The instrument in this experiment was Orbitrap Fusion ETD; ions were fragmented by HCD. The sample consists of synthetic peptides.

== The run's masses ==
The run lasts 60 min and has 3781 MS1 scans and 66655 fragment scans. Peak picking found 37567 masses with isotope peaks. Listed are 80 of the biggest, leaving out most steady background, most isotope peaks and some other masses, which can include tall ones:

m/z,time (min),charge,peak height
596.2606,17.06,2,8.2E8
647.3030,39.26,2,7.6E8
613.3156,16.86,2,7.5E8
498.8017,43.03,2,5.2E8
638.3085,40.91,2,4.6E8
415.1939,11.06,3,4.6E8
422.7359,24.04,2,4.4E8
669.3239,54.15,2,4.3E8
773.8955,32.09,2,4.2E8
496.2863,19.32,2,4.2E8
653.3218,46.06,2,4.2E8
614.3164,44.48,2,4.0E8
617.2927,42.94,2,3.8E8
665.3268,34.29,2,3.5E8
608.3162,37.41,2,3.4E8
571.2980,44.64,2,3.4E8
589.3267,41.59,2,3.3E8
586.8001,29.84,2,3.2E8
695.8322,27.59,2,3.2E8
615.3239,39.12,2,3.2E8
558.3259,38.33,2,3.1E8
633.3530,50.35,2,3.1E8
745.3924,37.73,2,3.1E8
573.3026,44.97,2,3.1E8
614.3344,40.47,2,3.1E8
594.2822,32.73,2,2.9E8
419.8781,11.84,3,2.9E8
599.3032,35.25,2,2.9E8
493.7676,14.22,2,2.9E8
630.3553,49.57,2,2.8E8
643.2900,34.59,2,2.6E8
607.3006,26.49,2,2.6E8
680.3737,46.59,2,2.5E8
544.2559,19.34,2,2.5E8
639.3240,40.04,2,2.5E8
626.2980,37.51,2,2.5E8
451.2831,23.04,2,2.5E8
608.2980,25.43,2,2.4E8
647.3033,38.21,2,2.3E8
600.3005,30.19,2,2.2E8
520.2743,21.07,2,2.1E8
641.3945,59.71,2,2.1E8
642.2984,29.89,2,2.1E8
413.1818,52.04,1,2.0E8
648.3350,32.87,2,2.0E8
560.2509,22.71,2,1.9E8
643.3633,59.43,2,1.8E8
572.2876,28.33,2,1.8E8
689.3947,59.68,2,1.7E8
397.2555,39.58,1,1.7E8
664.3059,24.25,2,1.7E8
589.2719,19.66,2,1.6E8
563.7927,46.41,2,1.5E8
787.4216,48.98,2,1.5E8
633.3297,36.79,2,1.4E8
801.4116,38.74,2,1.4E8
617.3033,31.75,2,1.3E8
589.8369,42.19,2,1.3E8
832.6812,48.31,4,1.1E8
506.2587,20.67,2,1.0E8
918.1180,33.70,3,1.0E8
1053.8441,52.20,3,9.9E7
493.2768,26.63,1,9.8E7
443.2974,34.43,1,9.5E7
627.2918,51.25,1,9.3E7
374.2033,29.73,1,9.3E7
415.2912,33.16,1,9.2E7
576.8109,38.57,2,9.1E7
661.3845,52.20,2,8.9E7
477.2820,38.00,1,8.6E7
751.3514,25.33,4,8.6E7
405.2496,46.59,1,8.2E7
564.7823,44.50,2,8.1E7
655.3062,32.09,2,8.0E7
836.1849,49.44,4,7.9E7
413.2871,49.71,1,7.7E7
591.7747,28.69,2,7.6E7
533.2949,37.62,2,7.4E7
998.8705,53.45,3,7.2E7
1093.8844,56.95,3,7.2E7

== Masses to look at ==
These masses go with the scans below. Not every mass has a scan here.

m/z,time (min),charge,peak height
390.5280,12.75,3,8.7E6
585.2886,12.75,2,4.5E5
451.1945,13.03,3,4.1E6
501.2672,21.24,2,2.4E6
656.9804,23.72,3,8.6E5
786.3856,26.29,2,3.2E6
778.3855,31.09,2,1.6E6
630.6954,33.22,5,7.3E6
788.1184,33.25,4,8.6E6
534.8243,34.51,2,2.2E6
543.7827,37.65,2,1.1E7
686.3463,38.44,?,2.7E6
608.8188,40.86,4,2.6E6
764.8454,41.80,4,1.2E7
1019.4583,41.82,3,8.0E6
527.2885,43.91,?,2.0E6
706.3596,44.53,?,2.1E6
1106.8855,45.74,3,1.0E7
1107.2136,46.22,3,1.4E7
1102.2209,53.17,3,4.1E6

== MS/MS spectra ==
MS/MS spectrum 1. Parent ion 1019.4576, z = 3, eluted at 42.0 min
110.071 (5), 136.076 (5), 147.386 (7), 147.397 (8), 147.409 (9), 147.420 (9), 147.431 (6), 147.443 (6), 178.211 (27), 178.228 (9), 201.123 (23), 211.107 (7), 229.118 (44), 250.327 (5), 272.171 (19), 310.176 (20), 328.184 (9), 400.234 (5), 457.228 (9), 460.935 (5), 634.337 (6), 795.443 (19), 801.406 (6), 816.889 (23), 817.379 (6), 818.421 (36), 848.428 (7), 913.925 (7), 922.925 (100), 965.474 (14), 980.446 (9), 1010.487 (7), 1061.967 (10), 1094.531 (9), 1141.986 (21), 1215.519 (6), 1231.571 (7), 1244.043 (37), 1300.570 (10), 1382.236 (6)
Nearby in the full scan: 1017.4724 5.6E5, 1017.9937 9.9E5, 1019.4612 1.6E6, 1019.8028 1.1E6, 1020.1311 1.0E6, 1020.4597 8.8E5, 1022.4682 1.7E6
Assignments: y2 +PR (272.171); y3 +Q (400.234); y5 +PH (634.337); y7 +PS (818.421); y8 +F (965.474); y9 +E (1094.531); y10 +H (1231.571); y14(2+) (816.889); y16(2+) +PD (922.925); y17(2+) +D (980.446); y18(2+) +Y (1061.967); y19(2+) +C[Carbamidomethyl] (1141.986); y20(2+) +F (1215.519); y21(2+) +G (1244.043); y22(2+) +L (1300.570); b2 +EV (229.118); b3 +V (328.184); b4 +E (457.228); y7-NH3 (801.406); y16-H2O(2+) (913.925); b2-H2O (211.107); b3-H2O (310.176); a2 (201.123); immonium H (110.071); immonium Y (136.076); y14(2+) 13C (817.379)
Proposed peptide: EVVELGFC[Carbamidomethyl]YDPDGGTWHEFPSPHQPR
Est. probability: 0.99

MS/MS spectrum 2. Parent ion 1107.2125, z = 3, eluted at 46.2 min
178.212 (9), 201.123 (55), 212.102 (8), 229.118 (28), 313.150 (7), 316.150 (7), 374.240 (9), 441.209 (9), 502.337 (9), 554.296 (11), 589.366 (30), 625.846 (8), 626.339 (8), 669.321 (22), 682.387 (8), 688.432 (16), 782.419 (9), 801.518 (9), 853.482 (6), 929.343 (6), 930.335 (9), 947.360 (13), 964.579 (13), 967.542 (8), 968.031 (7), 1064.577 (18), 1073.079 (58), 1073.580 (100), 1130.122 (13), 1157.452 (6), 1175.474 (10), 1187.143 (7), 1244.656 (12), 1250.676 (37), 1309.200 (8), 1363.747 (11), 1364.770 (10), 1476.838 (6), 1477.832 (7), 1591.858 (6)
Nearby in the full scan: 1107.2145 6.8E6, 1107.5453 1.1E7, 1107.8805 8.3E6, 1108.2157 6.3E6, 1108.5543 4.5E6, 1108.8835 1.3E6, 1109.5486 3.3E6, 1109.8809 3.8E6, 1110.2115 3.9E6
Assignments: y3 +QVK (374.240); y4 +K (502.337); y5 +S (589.366); y6 +V (688.432); y7 +L (801.518); y8 +Y (964.579); y11 +GND (1250.676); y11(2+) (625.846); y12 +L (1363.747); y12(2+) (682.387); y13 +L (1476.838); y14 +D (1591.858); y17(2+) +TQL (967.542); y19(2+) +PN[Deamidated] (1073.580); y20(2+) +L (1130.122); y21(2+) +N (1187.143); y22(2+) +D (1244.656); y23(2+) +E (1309.200); b2 +DL (229.118); b3 +S (316.150); b9 (947.360); y19-H2O(2+) (1064.577); b9-H2O (929.343); b9-NH3 (930.335); b11-NH3 (1157.452); a2 (201.123); y11(2+) 13C (626.339); y17(2+) 13C (968.031); y12 13C (1364.770); y13 13C (1477.832)
Proposed peptide: DLSNGSEEDNLPN[Deamidated]TQLDLLGNDYLVSKQVK
Est. probability: 0.40
Runners-up: DLSNGSEEDNLPNTQ[Deamidated]LDLLGNDYLVSKQVK [0.30]; DLSNGSEEDN[Deamidated]LPNTQLDLLGNDYLVSKQVK [0.20]

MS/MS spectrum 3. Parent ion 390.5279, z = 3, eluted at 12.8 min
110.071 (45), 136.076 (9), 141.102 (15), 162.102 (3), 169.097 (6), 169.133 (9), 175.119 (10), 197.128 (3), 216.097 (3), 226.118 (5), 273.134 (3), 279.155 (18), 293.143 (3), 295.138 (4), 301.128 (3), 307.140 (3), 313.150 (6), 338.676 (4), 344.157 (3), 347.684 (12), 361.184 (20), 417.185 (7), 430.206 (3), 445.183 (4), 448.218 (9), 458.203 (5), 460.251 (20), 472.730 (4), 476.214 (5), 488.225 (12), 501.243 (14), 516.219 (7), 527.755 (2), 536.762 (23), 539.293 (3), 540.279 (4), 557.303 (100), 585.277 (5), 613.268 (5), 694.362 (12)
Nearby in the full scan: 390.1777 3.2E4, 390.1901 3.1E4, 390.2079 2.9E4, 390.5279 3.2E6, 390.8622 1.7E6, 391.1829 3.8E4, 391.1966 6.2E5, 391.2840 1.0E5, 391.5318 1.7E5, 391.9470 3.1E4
Assignments: y1 +R (175.119); y3 +GE (361.184); y4 +V (460.251); y5 +P (557.303); y5(2+) (279.155); y6 +H (694.362); y6(2+) (347.684); y8(2+) +SY (472.730); y9(2+) +G (501.243); y10(2+) +A (536.762); b2 +PA (169.097); b3 +G (226.118); b4 +S (313.150); b5 +Y (476.214); b6 +H (613.268); b6(2+) (307.140); y3-NH3 (344.157); y5-H2O (539.293); y5-NH3 (540.279); y6-H2O(2+) (338.676); y10-H2O(2+) (527.755); b4-H2O (295.138); b5-H2O (458.203); a2 (141.102); a5 (448.218); a6 (585.277); internal PV-CO (169.133); internal PV (197.128); internal AGS (216.097); internal YH-CO (273.134); internal YH (301.128); internal GSYH (445.183); immonium H (110.071); immonium Y (136.076)
Proposed peptide: PAGSYHPVGER
Est. probability: 0.99

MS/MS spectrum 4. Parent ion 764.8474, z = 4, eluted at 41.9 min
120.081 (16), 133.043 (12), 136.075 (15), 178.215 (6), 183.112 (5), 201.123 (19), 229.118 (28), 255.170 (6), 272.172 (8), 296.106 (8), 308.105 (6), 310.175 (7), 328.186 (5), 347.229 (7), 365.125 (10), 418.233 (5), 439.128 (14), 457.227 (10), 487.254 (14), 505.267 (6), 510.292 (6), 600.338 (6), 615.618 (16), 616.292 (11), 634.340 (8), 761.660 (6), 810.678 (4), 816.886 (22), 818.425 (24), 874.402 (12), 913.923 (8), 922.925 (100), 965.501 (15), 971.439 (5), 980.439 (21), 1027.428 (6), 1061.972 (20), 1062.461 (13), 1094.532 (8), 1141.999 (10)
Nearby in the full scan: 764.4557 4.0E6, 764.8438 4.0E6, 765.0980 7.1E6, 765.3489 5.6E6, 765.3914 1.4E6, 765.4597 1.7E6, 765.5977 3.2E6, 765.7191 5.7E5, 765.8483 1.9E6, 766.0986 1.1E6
Same neutral mass as scan 1, at another charge and at about the same time. Recurring here: that scan's y5, y7, y9, y14(2+), y16(2+), y17(2+), y18(2+) and y19(2+).
Assignments: y2 +PR (272.172); y5 +PHQ (634.340); y7 +PS (818.425); y8 +F (965.501); y9 +E (1094.532); y10(2+) +H (616.292); y14(2+) (816.886); y15(2+) +D (874.402); y16(2+) +P (922.925); y16(3+) (615.618); y17(2+) +D (980.439); y18(2+) +Y (1061.972); y19(2+) +C[Carbamidomethyl] (1141.999); y19(3+) (761.660); y20(3+) +F (810.678); b2 +EV (229.118); b3 +V (328.186); b4 +E (457.227); y16-H2O(2+) (913.923); y17-H2O(2+) (971.439); b3-H2O (310.175); a2 (201.123); internal FC[Carbamidomethyl] (308.105); internal GFC[Carbamidomethyl] (365.125); internal C[Carbamidomethyl]YD (439.128); immonium F (120.081); immonium C(cam) (133.043); immonium Y (136.075); y18(2+) 13C (1062.461)
Proposed peptide: EVVELGFC[Carbamidomethyl]YDPDGGTWHEFPSPHQPR
Est. probability: 0.99

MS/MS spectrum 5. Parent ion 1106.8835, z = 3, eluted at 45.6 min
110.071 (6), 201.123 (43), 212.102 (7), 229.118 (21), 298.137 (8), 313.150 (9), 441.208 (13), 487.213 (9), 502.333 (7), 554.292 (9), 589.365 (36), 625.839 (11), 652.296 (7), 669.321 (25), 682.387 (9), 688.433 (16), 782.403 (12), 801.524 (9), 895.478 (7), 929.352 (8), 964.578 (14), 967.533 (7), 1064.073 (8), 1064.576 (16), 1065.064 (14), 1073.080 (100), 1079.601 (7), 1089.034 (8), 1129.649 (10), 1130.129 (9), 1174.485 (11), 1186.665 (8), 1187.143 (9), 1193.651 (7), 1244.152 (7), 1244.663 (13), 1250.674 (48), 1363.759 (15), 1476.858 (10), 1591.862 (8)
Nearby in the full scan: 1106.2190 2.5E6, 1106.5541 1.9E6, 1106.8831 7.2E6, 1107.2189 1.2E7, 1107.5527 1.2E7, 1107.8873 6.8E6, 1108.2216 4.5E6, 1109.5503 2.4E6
Assignments: y4 (502.333); y5 +S (589.365); y6 +V (688.433); y7 +L (801.524); y8 +Y (964.578); y9 +D (1079.601); y10 +N (1193.651); y11 +G (1250.674); y11(2+) (625.839); y12 +L (1363.759); y12(2+) (682.387); y13 +L (1476.858); y14 +D (1591.862); y17(2+) +TQL (967.533); y19(2+) +PN (1073.080); y22(2+) +DNL (1244.152); b2 +DL (229.118); b5 +SNG (487.213); b11 (1174.485); y19-H2O(2+) (1064.073); y19-NH3(2+) (1064.576); b3-H2O (298.137); b9-H2O (929.352); a2 (201.123); internal PN (212.102); internal PNT (313.150); internal PNTQ (441.208); internal PNTQL (554.292); internal PNTQLD (669.321); y19-NH3(2+) 13C (1065.064); y22(2+) 13C (1244.663)
Proposed peptide: DLSNGSEEDNLPNTQLDLLGNDYLVSKQVK
Est. probability: 0.99

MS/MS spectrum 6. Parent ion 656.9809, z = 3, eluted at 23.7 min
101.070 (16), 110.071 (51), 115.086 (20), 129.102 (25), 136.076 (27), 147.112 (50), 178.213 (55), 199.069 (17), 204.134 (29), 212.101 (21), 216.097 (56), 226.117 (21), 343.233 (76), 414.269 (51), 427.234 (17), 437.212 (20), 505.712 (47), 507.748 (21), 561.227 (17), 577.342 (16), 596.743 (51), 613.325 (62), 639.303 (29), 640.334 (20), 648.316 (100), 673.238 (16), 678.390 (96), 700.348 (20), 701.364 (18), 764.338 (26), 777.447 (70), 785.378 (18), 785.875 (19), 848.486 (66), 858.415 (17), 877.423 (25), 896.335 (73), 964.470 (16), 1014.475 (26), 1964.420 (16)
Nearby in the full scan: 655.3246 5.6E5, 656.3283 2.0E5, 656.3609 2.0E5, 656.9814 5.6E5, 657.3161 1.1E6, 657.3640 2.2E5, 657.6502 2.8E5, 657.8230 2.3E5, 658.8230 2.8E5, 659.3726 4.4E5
Assignments: y1 +K (147.112); y3 +PV (343.233); y4 +A (414.269); y7 +VTY (777.447); y8 +A (848.486); y14(2+) (785.378); y16(2+) +SP (877.423); b2 +SQ (216.097); b8 (896.335); b10(2+) +PQ (561.227); b11(2+) +A (596.743); y1-H2O (129.102); b2-NH3 (199.069); internal PQ (226.117); immonium Q (101.070); immonium H (110.071); immonium Y (136.076); y14(2+) 13C (785.875)
Proposed peptide: SQSPHDEDPQAVTYAPVK
Est. probability: 0.99

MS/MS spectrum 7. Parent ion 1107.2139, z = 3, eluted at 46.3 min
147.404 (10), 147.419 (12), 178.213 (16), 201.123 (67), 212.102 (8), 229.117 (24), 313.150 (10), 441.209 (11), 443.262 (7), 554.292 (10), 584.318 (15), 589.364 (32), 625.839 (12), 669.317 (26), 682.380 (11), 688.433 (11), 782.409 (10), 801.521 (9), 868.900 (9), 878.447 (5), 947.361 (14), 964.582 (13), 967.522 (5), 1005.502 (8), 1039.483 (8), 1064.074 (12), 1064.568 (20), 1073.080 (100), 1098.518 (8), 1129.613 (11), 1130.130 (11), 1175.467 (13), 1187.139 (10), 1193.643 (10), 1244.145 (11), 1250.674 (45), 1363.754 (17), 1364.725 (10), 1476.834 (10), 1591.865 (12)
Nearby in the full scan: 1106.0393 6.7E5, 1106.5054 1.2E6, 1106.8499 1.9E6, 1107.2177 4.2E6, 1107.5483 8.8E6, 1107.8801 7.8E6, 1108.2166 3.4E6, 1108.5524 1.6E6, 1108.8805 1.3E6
Compared with scan 5, this peptide measures about 0.99 Da heavier. Recurring here: scan 5's y11(2+), y12, y12(2+), y13, y14, y17(2+), y19(2+) and y22(2+). Moved by the same mass: scan 5's b11 to 1175.467.
Assignments: y5 (589.364); y6 +V (688.433); y7 +L (801.521); y8 +Y (964.582); y10 +ND (1193.643); y11 +G (1250.674); y11(2+) (625.839); y12 +L (1363.754); y12(2+) (682.380); y13 +L (1476.834); y14 +D (1591.865); y17(2+) +TQL (967.522); y19(2+) +PN (1073.080); y20(2+) +L (1129.613); y22(2+) +DN (1244.145); b2 +DL (229.117); b11 (1175.467); y19-H2O(2+) (1064.074); y19-NH3(2+) (1064.568); a2 (201.123); internal PN (212.102); internal PNT (313.150); internal PNTQ (441.209); internal VSKQ (443.262); internal PNTQL (554.292); internal PNTQLD (669.317); y20(2+) 13C (1130.130)
Proposed peptide: DLSN[Deamidated]GSEEDNLPNTQLDLLGNDYLVSKQVK
Est. probability: 0.55
Runners-up: DLSNGSEEDN[Deamidated]LPNTQLDLLGNDYLVSKQVK [0.25]; DLSNGSEEDNLPNTQLDLLGNDYLVSKQVK selected as M+1 [0.05]

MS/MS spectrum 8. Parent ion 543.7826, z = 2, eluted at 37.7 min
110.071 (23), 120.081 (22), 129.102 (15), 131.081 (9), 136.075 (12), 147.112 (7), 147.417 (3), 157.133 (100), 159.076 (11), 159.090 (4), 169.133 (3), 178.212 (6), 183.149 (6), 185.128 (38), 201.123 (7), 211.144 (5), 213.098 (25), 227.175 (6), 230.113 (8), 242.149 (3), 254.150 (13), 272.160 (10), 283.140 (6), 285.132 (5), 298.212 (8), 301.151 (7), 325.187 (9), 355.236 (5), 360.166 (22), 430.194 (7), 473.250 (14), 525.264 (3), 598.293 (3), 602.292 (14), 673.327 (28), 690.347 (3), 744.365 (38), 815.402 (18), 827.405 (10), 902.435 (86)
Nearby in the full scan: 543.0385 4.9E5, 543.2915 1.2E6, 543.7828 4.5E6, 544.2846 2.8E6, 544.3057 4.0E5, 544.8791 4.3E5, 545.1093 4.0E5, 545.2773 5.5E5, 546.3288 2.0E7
Assignments: y2 +HG (213.098); y3 +F (360.166); y4 +I (473.250); y5 +E (602.292); y6 +A (673.327); y7 +A (744.365); y8 +A (815.402); y9 +S (902.435); b2 +AI (185.128); b3 +S (272.160); b3-H2O (254.150); b4-H2O (325.187); a2 (157.133); internal SA-CO (131.081); internal SA (159.076); internal IS (201.123); internal SAA (230.113); internal FH (285.132); internal SAAA (301.151); immonium H (110.071); immonium F (120.081)
Proposed peptide: AISAAAEIFHG
Est. probability: 0.99

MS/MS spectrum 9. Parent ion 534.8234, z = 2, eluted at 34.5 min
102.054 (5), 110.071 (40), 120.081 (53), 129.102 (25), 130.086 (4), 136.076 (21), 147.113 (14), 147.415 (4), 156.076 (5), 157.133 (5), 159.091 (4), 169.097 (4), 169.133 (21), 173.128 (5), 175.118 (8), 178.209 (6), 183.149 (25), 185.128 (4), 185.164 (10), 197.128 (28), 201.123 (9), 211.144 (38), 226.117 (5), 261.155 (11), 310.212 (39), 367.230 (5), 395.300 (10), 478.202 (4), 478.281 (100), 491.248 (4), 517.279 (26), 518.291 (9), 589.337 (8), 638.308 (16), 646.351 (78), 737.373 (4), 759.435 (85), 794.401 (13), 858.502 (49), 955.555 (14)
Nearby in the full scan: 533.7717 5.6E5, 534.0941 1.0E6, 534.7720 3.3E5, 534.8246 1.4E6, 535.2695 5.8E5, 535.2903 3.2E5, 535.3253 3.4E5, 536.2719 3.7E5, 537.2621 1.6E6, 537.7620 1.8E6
Assignments: y1 +K (147.113); y2 +N (261.155); y5 +GSL (518.291); y7 +GA (646.351); y8 +L (759.435); y9 +V (858.502); y10 +P (955.555); y10(2+) (478.281); b2 +LP (211.144); b3 +V (310.212); y1-H2O (129.102); y1-NH3 (130.086); a2 (183.149); internal PV-CO (169.133); internal SL-CO (173.128); internal PV (197.128); internal SL (201.123); internal PVLG (367.230)
Proposed peptide: LPVLGAGSLNK
Est. probability: 0.99

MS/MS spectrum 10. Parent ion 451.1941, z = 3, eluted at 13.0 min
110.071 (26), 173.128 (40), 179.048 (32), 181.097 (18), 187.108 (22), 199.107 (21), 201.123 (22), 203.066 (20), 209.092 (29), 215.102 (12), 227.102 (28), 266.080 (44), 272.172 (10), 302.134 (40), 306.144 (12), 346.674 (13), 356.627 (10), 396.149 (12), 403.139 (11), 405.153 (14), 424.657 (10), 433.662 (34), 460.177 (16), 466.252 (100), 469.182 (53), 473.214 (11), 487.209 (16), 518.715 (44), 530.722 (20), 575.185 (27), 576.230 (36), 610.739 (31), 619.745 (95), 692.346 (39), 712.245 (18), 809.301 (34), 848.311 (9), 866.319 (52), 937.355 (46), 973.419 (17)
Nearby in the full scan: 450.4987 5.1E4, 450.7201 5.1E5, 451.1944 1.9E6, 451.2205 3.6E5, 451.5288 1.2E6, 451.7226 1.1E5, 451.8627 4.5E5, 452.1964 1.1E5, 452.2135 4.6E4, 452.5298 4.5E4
Assignments: y1 +C[Carbamidomethyl] (179.048); y2 +S (266.080); y3 +H (403.139); y5 +GD (575.185); y6 +H (712.245); y6(2+) (356.627); y7 +P (809.301); y7(2+) (405.153); y8 +G (866.319); y8(2+) (433.662); y9 +A (937.355); y9(2+) (469.182); y10(2+) +V (518.715); y11(2+) +D (576.230); y12(2+) +S (619.745); b2 +IS (201.123); y7-H2O(2+) (396.149); y8-H2O (848.311); y8-H2O(2+) (424.657); y9-H2O(2+) (460.177); y12-H2O(2+) (610.739); a2 (173.128); internal DV-CO (187.108); internal SD (203.066); internal DV (215.102); internal SDV (302.134); immonium H (110.071)
Proposed peptide: ISDVAGPHGDHSC[Carbamidomethyl]
Est. probability: 0.99

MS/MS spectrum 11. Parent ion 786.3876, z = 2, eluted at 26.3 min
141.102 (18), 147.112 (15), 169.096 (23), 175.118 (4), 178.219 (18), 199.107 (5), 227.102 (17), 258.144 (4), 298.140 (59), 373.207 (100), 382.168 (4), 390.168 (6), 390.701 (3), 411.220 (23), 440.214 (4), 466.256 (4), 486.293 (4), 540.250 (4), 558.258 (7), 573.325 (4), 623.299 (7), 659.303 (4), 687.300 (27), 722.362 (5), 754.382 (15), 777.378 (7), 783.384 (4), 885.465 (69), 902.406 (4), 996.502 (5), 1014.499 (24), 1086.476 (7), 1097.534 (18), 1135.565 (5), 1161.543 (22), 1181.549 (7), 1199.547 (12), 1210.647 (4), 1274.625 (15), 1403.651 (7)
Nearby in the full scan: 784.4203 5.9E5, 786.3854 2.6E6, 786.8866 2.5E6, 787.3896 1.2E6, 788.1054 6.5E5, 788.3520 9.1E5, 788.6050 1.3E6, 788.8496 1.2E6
Assignments: y1 +K (147.112); y3 +PE (373.207); y4 +L (486.293); y5 +S (573.325); y8 +PSQ (885.465); y9 +E (1014.499); y10 +M[Oxidation] (1161.543); y11 +L (1274.625); y12 +E (1403.651); b2 +PA (169.096); b3 +E (298.140); b4 +L (411.220); b5 +M[Oxidation] (558.258); b6 +E (687.300); b10 (1086.476); b11 +L (1199.547); y2-H2O (258.144); y9-H2O (996.502); y10-CH4SO (1097.534); b5-H2O (540.250); b6-CH4SO (623.299); b11-CH4SO (1135.565); b11-H2O (1181.549); a2 (141.102); a6 (659.303); prec-CH4SO(2+) (754.382); prec-H2O(2+) (777.378); internal EP-CO (199.107); internal EP (227.102); internal ELM[Oxidation] (390.168)
Proposed peptide: PAELM[Oxidation]EPSQSLPEK
Est. probability: 0.99

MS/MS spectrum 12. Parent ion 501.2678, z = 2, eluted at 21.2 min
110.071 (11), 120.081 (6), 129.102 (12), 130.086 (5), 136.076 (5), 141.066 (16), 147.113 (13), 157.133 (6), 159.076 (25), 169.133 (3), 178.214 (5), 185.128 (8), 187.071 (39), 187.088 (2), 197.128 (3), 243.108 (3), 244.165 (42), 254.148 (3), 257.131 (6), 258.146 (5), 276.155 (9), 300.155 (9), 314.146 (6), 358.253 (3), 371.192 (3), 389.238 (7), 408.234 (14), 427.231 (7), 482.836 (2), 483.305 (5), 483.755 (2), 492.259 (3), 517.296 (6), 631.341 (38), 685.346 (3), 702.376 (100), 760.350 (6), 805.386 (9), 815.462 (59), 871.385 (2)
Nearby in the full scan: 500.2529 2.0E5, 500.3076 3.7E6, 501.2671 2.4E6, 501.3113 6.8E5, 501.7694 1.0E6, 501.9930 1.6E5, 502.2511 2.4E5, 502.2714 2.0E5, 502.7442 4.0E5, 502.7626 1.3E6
Assignments: y1 +K (147.113); y2 +E (276.155); y3 +L (389.238); y4 +Q (517.296); y5 +N (631.341); y6 +A (702.376); y7 +I (815.462); y7(2+) (408.234); b2 +GE (187.071); b3 +I (300.155); b4 +A (371.192); y1-H2O (129.102); y1-NH3 (130.086); y2-H2O (258.146); y6-NH3 (685.346); a2 (159.076); prec-H2O(2+) (492.259); internal IA-CO (157.133); internal IA (185.128); internal NQ (243.108); internal ANQ (314.146); internal IANQ (427.231)
Proposed peptide: GEIANQLEK
Est. probability: 0.99

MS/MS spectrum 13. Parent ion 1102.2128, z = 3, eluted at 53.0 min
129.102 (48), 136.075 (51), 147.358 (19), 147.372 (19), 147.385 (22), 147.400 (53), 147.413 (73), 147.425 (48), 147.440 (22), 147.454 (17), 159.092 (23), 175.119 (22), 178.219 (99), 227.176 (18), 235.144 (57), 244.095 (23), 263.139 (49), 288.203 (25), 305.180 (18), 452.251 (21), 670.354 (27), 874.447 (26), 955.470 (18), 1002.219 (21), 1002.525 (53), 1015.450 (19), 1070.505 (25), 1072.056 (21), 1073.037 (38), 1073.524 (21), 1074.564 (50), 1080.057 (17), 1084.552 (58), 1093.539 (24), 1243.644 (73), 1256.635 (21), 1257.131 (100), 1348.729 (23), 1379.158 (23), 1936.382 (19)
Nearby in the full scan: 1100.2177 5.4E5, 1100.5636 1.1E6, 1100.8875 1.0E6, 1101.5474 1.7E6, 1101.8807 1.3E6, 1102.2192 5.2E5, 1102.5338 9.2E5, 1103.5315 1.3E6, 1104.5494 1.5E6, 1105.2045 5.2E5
Assignments: y3 +GTK (305.180); y4 +F (452.251); y6 +AF (670.354); y8 +GF (874.447); y10 +SL (1074.564); y23(2+) (1257.131); b2 +VY (263.139); y1-H2O (129.102); a2 (235.144); immonium Y (136.075); immonium W (159.092)
Proposed peptide: VYEGVGWNIQGVHTQGYNNISLGFAFFGTK selected as M+1
Est. probability: 0.55
Runners-up: none of these [0.45]

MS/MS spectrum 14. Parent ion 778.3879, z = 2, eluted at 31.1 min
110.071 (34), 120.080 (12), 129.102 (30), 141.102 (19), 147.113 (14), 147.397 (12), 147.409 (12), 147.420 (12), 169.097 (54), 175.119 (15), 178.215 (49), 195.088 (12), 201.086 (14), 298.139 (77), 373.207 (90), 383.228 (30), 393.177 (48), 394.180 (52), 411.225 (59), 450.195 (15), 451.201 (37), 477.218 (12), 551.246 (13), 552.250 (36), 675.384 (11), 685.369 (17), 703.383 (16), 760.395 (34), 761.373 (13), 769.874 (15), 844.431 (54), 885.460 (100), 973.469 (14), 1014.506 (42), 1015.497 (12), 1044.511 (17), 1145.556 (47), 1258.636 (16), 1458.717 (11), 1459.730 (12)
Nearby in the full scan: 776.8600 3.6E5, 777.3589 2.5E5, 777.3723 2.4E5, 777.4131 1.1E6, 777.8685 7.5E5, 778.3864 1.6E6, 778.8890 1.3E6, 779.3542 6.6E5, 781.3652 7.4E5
Relative to scan 11, this peptide measures about 16.00 Da lighter. Shared peaks include that scan's b2, b3, b4, y1, y3, y8 and y9. Moved by the same mass: that scan's y10 to 1145.556, y11 to 1258.636.
Assignments: y1 +K (147.113); y3 +PE (373.207); y8 (885.460); y9 +E (1014.506); y10 +M (1145.556); y11 +L (1258.636); y13 +AE (1458.717); b2 +PA (169.097); b3 +E (298.139); b4 +L (411.225); y1-H2O (129.102); a2 (141.102); a4 (383.228); prec-NH3(2+) (769.874); internal AE (201.086); y9 13C (1015.497); y13 13C (1459.730)
Proposed peptide: PAELMEPSQSLPEK
Est. probability: 0.99

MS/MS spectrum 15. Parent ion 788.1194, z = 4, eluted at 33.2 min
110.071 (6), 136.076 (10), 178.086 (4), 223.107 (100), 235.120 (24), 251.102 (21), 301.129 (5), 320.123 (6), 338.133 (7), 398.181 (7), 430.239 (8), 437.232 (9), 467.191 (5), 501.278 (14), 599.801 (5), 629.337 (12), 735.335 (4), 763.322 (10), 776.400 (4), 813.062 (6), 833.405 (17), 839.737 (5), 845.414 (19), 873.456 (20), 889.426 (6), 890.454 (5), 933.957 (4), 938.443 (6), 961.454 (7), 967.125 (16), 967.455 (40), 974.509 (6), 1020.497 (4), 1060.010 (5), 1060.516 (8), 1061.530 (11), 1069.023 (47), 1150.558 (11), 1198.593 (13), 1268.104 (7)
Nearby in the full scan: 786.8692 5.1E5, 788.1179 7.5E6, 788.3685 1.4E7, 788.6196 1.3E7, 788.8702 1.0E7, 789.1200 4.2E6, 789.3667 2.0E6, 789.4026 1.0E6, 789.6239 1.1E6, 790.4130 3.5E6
Assignments: y4 (430.239); y5 +A (501.278); y6 +Q (629.337); y7 +F (776.400); y8 +P (873.456); y8(2+) (437.232); y9 +T (974.509); y10 +S (1061.530); y11 +H (1198.593); y11(2+) (599.801); y16(2+) (833.405); y20(2+) (1020.497); y21(2+) +P (1069.023); y22(2+) +Y (1150.558); y23(3+) +H (813.062); y24(3+) +P (845.414); y27(3+) +SFM (967.125); b2 +SY (251.102); b3 +S (338.133); y21-H2O(2+) (1060.010); y21-NH3(2+) (1060.516); b3-H2O (320.123); b4-H2O (467.191); a2 (223.107); internal PH (235.120); internal HY (301.129); internal PHY (398.181); immonium H (110.071); immonium Y (136.076); y27(3+) 13C (967.455)
Proposed peptide: SYSFMPHYPSSSLSSGHVHSTPFQAGTPR
Est. probability: 0.99

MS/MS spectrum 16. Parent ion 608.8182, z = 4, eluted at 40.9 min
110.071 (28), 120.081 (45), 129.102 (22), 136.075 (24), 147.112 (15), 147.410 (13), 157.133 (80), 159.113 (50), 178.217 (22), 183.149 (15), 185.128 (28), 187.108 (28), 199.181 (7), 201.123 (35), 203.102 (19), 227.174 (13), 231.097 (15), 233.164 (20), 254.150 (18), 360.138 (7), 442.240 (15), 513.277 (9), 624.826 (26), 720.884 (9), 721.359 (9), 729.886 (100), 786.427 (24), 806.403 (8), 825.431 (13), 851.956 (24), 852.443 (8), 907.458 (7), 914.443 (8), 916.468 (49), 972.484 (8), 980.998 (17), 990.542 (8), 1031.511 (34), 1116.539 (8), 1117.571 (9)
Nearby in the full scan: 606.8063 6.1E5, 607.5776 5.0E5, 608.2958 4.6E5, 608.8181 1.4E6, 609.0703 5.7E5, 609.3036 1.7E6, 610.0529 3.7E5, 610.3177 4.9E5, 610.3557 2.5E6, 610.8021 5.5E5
Assignments: y1 +K (147.112); y4 +HTG (442.240); y5 +A (513.277); y11(2+) (624.826); y13(2+) +PI (729.886); y14(2+) +L (786.427); y15(2+) +M (851.956); y16(2+) +E (916.468); y17(2+) +E (980.998); y18(2+) +T (1031.511); b2 +AI (185.128); y1-H2O (129.102); y2-NH3 (187.108); y13-H2O(2+) (720.884); y16-H2O(2+) (907.458); y17-NH3(2+) (972.484); b3-H2O (254.150); a2 (157.133); internal LL-CO (199.181); internal IS (201.123); internal TE-CO (203.102); internal LL (227.174); internal TE (231.097); internal TEE (360.138); immonium H (110.071)
Proposed peptide: AISVTEEMLPIHQDELLAHTGK
Est. probability: 0.99

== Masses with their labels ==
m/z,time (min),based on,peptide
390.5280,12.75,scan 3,PAGSYHPVGER
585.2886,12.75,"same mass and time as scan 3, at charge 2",PAGSYHPVGER
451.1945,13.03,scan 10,ISDVAGPHGDHSC[Carbamidomethyl]
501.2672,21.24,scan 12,GEIANQLEK
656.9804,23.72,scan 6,SQSPHDEDPQAVTYAPVK
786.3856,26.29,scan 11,PAELM[Oxidation]EPSQSLPEK
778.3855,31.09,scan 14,PAELMEPSQSLPEK
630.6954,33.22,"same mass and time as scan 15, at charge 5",SYSFMPHYPSSSLSSGHVHSTPFQAGTPR
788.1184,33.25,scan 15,SYSFMPHYPSSSLSSGHVHSTPFQAGTPR
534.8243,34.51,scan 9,LPVLGAGSLNK
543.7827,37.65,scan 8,AISAAAEIFHG
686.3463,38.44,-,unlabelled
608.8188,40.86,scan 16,AISVTEEMLPIHQDELLAHTGK
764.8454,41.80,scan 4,EVVELGFC[Carbamidomethyl]YDPDGGTWHEFPSPHQPR
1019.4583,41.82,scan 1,EVVELGFC[Carbamidomethyl]YDPDGGTWHEFPSPHQPR
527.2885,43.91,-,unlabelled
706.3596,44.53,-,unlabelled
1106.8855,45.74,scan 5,DLSNGSEEDNLPNTQLDLLGNDYLVSKQVK
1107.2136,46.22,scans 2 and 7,DLSN[Deamidated]GSEEDNLPNTQLDLLGNDYLVSKQVK (modification uncertain)
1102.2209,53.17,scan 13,VYEGVGWNIQGVHTQGYNNISLGFAFFGTK selected as M+1 (uncertain)